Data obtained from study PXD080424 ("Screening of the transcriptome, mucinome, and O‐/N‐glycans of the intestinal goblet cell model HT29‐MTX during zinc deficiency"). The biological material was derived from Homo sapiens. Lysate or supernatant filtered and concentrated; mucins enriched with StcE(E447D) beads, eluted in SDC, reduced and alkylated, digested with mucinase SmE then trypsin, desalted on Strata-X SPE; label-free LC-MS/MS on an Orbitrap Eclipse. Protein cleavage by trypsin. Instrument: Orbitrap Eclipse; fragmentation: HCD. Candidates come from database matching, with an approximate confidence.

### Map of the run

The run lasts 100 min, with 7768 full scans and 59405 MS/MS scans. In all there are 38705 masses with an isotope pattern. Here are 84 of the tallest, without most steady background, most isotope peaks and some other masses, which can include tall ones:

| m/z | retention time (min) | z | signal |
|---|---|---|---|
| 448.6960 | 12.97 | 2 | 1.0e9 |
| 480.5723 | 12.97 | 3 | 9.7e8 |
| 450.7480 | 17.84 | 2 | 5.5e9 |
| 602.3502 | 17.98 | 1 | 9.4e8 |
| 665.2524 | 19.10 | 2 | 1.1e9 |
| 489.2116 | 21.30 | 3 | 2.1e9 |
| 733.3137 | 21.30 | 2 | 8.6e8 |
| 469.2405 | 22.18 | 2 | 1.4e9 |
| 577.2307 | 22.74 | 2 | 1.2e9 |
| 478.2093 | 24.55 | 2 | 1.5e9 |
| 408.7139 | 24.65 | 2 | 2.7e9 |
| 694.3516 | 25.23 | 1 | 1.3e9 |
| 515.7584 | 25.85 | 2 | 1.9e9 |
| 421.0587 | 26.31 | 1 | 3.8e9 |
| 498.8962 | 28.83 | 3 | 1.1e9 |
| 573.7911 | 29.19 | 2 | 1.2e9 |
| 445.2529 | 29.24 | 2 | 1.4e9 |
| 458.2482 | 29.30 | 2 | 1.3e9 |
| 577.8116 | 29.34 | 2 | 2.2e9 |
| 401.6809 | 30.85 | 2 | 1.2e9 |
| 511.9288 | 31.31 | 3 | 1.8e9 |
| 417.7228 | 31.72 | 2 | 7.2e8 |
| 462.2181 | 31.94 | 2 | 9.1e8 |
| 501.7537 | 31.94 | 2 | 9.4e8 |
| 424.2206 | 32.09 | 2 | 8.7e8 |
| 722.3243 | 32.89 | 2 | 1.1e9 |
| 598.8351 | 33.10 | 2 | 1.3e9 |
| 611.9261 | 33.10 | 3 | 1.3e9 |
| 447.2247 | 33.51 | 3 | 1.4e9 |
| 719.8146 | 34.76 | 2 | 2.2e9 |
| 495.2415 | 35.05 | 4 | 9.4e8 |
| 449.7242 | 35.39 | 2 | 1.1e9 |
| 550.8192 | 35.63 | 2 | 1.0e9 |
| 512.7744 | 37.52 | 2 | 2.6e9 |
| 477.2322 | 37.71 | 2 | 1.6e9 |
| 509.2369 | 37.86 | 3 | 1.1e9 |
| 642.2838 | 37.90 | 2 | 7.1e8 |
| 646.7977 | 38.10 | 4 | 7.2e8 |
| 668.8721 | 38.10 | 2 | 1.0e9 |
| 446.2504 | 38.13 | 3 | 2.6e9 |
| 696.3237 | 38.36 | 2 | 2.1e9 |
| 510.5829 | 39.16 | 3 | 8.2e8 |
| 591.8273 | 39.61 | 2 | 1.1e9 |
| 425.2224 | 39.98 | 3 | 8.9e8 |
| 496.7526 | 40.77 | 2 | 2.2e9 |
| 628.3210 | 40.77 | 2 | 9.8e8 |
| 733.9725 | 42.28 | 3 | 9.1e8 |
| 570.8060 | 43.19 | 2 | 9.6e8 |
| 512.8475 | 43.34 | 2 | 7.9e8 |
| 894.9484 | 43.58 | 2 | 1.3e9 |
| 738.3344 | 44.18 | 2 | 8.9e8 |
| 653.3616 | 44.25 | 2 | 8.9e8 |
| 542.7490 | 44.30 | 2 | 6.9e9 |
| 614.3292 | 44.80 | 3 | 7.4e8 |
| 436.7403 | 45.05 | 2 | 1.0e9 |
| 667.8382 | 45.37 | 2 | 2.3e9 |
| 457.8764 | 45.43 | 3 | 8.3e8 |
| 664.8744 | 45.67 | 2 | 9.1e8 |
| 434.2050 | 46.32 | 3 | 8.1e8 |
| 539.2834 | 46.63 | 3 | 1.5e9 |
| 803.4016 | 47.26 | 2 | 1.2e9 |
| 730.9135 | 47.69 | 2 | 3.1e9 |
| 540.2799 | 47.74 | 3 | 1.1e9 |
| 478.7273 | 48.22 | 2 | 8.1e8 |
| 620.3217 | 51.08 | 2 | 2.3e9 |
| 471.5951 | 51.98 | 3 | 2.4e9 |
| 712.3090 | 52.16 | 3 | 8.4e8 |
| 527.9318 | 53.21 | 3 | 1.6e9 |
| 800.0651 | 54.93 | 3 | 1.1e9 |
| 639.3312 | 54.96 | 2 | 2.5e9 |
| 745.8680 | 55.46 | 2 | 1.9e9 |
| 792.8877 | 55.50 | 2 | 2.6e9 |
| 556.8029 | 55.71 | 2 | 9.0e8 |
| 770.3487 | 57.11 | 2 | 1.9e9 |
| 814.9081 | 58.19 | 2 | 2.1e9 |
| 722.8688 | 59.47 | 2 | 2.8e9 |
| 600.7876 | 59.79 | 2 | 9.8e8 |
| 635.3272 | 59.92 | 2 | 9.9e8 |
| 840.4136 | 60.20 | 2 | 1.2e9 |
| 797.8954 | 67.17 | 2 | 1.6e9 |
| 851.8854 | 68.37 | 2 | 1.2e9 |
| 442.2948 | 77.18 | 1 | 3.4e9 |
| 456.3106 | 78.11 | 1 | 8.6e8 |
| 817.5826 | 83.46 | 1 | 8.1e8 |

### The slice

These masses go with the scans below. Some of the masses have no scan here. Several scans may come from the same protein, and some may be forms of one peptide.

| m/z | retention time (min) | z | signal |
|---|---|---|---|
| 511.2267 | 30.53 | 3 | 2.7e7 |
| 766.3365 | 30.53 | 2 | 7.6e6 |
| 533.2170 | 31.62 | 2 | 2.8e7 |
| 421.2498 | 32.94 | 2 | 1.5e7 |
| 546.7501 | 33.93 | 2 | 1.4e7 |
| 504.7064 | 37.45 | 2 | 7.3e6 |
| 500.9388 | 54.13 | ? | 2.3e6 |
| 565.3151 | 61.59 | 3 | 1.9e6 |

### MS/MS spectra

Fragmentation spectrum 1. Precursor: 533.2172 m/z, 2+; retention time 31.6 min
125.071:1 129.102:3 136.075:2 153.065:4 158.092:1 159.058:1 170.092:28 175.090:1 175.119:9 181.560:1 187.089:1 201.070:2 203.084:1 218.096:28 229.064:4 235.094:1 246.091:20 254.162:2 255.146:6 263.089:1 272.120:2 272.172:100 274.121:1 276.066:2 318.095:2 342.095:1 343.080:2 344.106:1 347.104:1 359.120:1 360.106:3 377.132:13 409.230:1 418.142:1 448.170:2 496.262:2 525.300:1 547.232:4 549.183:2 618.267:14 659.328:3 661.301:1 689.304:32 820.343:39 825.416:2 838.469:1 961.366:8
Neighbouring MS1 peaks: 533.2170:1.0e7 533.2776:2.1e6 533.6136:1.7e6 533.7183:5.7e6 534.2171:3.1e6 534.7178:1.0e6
ID: NMMAAC[Carbamidomethyl]DPR, confident, 99%
Matched peaks:
m/z 158.092: y1-NH3
m/z 175.090: int. MA-CO
m/z 175.119: y1
m/z 203.084: int. MA
m/z 218.096: a2
m/z 229.064: b2-NH3
m/z 235.094: int. MM-CO
m/z 246.091: b2
m/z 254.162: y2-H2O
m/z 255.146: y2-NH3
m/z 263.089: int. MM
m/z 272.172: y2
m/z 274.121: y4^2
m/z 276.066: int. C[Carbamidomethyl]D
m/z 347.104: int. AC[Carbamidomethyl]D
m/z 359.120: b3-H2O
m/z 360.106: b3-NH3
m/z 377.132: b3
m/z 418.142: int. AAC[Carbamidomethyl]D
m/z 448.170: b4
m/z 547.232: y4
m/z 618.267: y5
m/z 689.304: y6
m/z 820.343: y7

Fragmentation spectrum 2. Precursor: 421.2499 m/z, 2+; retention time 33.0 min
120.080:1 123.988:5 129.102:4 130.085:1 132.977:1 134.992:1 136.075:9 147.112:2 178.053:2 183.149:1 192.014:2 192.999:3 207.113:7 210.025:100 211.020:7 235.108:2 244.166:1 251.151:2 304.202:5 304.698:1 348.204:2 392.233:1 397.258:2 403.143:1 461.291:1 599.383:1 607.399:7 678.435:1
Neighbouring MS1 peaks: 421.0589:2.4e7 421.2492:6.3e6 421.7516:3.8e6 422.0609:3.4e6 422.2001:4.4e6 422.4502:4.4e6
ID: SFPIHLK, leaning, 75%
Matched peaks:
m/z 120.080: immonium F
m/z 129.102: y1-H2O
m/z 130.085: y1-NH3
m/z 147.112: y1
m/z 207.113: a2
m/z 235.108: b2
m/z 304.202: y5^2
m/z 348.204: b6^2
m/z 397.258: y3
m/z 607.399: y5

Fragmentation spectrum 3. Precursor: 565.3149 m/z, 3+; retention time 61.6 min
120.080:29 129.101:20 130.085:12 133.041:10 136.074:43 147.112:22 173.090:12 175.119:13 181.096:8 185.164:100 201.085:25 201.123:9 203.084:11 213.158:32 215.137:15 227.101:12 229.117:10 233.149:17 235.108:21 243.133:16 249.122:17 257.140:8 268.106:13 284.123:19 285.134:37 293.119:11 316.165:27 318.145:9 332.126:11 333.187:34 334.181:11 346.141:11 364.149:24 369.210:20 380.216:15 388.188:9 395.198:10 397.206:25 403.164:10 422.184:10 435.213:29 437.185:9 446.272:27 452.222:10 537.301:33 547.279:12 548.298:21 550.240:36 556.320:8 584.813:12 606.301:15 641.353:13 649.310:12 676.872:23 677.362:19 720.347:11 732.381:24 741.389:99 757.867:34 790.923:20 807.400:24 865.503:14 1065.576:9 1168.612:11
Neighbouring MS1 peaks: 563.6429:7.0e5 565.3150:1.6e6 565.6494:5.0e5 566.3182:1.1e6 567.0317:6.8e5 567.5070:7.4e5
ID: LVEALCAEHQINLIK, fairly confident, 90%
Matched peaks:
m/z 129.101: y1-H2O
m/z 130.085: y1-NH3
m/z 147.112: y1
m/z 185.164: a2
m/z 213.158: b2
m/z 584.813: y10^2
m/z 641.353: y11^2
m/z 676.872: y12^2
m/z 732.381: y13-H2O^2
m/z 741.389: y13^2
m/z 790.923: y14^2
m/z 1168.612: y10

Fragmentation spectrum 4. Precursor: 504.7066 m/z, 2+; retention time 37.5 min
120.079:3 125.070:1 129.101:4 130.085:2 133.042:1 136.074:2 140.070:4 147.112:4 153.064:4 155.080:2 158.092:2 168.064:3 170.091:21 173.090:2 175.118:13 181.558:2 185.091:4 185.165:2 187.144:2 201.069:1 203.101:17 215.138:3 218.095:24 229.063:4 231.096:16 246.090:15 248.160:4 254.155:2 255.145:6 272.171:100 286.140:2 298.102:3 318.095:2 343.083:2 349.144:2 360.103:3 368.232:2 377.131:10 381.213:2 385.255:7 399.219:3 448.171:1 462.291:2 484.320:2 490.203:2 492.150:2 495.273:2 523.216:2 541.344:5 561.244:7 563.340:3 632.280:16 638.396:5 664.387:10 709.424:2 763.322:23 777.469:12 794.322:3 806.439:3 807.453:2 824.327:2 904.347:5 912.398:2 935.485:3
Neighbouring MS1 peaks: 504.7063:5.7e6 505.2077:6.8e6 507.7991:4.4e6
Compared with scan 1, the neutral mass is about 57.02 Da lighter. Shared peaks include that scan's b2, b3, b4, y1 and y2. Shifted by that mass: scan 1's y4 to 490.203, y5 to 561.244, y6 to 632.280, y7 to 763.322.
ID: NMMAACDPR, confident, 99%
Matched peaks:
m/z 158.092: y1-NH3
m/z 175.118: y1
m/z 218.095: a2
m/z 229.063: b2-NH3
m/z 246.090: b2
m/z 255.145: y2-NH3
m/z 272.171: y2
m/z 360.103: b3-NH3
m/z 377.131: b3
m/z 448.171: b4
m/z 490.203: y4
m/z 561.244: y5
m/z 632.280: y6
m/z 763.322: y7

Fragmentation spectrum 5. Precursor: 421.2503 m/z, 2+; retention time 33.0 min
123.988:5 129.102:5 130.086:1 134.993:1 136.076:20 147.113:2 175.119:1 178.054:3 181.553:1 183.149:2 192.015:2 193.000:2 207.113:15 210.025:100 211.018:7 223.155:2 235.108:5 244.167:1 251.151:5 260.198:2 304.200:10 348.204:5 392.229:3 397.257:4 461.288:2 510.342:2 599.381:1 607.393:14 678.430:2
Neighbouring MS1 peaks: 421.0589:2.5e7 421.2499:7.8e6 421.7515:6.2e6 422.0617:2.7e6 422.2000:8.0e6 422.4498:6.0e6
ID: SFPIHLK, confident, 99%
Matched peaks:
m/z 129.102: y1-H2O
m/z 130.086: y1-NH3
m/z 147.113: y1
m/z 207.113: a2
m/z 235.108: b2
m/z 260.198: y2
m/z 304.200: y5^2
m/z 348.204: int. PIH
m/z 397.257: y3
m/z 461.288: int. PIHL
m/z 510.342: y4
m/z 607.393: y5

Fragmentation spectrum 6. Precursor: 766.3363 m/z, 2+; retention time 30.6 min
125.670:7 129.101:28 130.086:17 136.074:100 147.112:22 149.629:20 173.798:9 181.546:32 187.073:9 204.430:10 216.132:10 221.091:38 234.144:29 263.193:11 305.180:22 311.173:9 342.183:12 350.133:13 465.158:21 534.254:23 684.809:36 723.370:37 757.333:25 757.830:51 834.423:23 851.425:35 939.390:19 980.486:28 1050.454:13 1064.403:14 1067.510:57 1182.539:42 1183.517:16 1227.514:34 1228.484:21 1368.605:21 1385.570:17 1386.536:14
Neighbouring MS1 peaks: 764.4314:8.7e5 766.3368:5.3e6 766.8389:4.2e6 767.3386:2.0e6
ID: YGEDSEQFRDASK, confident, 99%
Matched peaks:
m/z 129.101: y1-H2O
m/z 130.086: y1-NH3
m/z 136.074: immonium Y
m/z 147.112: y1
m/z 187.073: int. GE
m/z 216.132: y2-H2O
m/z 221.091: b2
m/z 234.144: y2
m/z 305.180: y3
m/z 350.133: b3
m/z 465.158: b4
m/z 534.254: y9^2
m/z 684.809: y12^2
m/z 723.370: y6
m/z 757.333: precursor-H2O^2
m/z 757.830: precursor-NH3^2
m/z 834.423: y7-NH3
m/z 851.425: y7
m/z 980.486: y8
m/z 1067.510: y9
m/z 1182.539: y10
m/z 1227.514: b10
m/z 1368.605: y12
m/z 1385.570: b12

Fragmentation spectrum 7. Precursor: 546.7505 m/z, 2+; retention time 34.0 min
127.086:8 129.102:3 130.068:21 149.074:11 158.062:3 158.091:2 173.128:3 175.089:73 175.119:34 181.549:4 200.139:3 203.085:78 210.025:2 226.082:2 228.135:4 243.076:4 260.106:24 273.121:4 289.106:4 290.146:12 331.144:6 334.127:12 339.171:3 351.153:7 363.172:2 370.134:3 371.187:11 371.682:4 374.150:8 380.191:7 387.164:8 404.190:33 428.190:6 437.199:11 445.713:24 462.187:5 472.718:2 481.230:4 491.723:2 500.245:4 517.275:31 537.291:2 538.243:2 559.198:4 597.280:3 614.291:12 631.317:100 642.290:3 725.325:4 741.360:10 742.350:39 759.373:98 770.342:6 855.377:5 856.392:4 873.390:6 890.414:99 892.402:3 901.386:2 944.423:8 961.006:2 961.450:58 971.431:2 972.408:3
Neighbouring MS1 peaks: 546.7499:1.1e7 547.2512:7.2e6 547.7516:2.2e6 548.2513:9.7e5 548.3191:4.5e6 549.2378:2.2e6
ID: MAMQNLNDR, confident, 99%
Matched peaks:
m/z 158.091: y1-NH3
m/z 175.089: a2
m/z 175.119: y1
m/z 200.139: int. NL-CO
m/z 203.085: b2
m/z 228.135: int. NL
m/z 260.106: int. MQ
m/z 273.121: y2-NH3
m/z 290.146: y2
m/z 331.144: int. AMQ
m/z 334.127: b3
m/z 371.187: y6-H2O^2
m/z 371.682: y6-NH3^2
m/z 374.150: int. MQN
m/z 380.191: y6^2
m/z 387.164: y3-NH3
m/z 404.190: y3
m/z 437.199: y7-NH3^2
m/z 445.713: y7^2
m/z 462.187: b4
m/z 472.718: y8-NH3^2
m/z 481.230: y8^2
m/z 500.245: y4-NH3
m/z 517.275: y4
m/z 538.243: precursor-NH3^2
m/z 559.198: b5-NH3
m/z 614.291: y5-NH3
m/z 631.317: y5
m/z 741.360: y6-H2O
m/z 742.350: y6-NH3
m/z 759.373: y6
m/z 873.390: y7-NH3
m/z 890.414: y7
m/z 944.423: y8-NH3
m/z 961.450: y8

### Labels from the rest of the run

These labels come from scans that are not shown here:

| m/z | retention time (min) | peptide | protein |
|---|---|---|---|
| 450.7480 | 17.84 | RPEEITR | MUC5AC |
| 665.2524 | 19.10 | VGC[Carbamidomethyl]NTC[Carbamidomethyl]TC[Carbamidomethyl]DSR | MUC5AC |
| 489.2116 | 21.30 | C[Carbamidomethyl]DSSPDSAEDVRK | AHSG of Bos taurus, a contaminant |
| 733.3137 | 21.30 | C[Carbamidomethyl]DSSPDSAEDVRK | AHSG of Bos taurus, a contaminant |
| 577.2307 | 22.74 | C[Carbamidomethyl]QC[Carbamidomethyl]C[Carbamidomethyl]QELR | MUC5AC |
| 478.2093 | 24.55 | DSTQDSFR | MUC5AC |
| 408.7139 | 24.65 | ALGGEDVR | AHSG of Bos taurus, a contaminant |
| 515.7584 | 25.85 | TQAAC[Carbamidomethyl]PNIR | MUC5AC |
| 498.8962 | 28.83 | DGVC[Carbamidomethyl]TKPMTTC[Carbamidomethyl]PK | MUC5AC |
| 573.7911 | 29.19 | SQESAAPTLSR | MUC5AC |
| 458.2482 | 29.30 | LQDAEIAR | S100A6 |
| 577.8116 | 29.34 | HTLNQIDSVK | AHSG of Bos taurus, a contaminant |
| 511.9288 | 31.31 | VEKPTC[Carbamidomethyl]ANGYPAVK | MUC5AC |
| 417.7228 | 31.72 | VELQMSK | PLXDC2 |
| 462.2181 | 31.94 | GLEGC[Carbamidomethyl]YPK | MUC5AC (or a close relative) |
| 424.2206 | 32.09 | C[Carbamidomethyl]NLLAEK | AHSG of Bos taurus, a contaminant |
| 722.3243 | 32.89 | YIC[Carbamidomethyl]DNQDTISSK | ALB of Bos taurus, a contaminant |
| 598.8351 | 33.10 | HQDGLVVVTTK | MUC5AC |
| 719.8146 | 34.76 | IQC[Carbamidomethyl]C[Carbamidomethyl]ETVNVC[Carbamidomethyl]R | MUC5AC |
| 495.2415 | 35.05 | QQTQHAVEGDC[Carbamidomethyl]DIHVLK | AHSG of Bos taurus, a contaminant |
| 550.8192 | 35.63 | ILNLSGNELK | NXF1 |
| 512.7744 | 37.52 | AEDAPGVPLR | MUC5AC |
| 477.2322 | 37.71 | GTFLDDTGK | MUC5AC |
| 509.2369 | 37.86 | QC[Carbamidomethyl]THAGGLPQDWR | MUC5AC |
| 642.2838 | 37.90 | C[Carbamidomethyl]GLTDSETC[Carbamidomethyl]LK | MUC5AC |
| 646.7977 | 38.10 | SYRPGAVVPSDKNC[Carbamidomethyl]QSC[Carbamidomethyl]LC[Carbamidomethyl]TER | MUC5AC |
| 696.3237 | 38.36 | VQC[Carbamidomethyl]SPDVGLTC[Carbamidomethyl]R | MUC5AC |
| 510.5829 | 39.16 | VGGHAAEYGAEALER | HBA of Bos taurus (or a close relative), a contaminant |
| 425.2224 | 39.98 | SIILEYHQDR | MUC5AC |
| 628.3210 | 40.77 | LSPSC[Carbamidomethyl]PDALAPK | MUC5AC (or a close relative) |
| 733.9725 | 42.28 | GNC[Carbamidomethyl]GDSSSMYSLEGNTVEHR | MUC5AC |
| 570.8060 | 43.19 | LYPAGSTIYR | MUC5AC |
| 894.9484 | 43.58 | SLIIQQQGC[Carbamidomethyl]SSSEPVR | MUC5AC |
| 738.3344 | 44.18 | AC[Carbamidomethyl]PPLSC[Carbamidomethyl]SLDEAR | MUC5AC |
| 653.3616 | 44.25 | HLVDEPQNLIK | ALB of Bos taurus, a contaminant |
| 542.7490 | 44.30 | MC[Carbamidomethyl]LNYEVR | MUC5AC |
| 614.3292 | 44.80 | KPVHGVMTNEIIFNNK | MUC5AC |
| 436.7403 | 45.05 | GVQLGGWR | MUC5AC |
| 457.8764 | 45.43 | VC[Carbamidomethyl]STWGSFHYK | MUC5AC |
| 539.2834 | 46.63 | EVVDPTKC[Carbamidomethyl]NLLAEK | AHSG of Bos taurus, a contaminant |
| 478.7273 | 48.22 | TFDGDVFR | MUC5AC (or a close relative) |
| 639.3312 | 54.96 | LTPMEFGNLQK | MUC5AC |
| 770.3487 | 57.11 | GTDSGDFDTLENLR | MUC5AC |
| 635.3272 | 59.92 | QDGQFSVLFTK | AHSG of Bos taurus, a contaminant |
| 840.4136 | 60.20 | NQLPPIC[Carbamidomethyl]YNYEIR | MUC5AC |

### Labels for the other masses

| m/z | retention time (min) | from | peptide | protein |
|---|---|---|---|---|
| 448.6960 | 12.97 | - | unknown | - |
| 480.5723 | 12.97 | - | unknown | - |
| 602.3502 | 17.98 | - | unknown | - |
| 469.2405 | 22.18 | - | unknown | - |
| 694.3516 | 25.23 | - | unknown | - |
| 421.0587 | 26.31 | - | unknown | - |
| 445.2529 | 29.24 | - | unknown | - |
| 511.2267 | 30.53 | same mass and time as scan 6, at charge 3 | YGEDSEQFRDASK | ATP6AP2 |
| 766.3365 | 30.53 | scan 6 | YGEDSEQFRDASK | ATP6AP2 |
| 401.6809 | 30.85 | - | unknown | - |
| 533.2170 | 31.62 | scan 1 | NMMAAC[Carbamidomethyl]DPR | TUBB4B (or a close relative) |
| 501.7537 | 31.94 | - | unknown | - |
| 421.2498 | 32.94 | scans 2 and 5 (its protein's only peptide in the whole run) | SFPIHLK | DLEU7 (rests on one peptide) |
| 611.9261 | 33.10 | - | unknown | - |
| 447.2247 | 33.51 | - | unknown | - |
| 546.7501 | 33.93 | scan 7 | MAMQNLNDR | KRT20 (or a close relative) |
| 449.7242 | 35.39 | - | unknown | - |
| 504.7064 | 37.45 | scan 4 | NMMAACDPR | TUBB4B (or a close relative) |
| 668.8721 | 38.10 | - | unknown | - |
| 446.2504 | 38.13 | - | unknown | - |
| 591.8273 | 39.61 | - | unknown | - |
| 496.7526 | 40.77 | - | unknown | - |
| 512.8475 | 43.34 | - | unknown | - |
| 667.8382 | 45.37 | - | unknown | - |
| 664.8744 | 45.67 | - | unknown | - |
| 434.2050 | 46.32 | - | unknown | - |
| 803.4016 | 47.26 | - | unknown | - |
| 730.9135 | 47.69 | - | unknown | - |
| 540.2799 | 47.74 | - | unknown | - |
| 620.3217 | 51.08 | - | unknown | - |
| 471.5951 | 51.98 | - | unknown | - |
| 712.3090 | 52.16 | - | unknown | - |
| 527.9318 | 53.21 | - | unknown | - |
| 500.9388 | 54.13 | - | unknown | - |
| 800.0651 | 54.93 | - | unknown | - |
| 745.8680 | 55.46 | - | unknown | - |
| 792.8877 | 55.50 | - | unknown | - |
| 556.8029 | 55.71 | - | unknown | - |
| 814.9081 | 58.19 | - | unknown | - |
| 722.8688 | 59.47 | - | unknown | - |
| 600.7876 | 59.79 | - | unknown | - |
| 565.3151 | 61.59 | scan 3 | LVEALCAEHQINLIK | RPS12 |
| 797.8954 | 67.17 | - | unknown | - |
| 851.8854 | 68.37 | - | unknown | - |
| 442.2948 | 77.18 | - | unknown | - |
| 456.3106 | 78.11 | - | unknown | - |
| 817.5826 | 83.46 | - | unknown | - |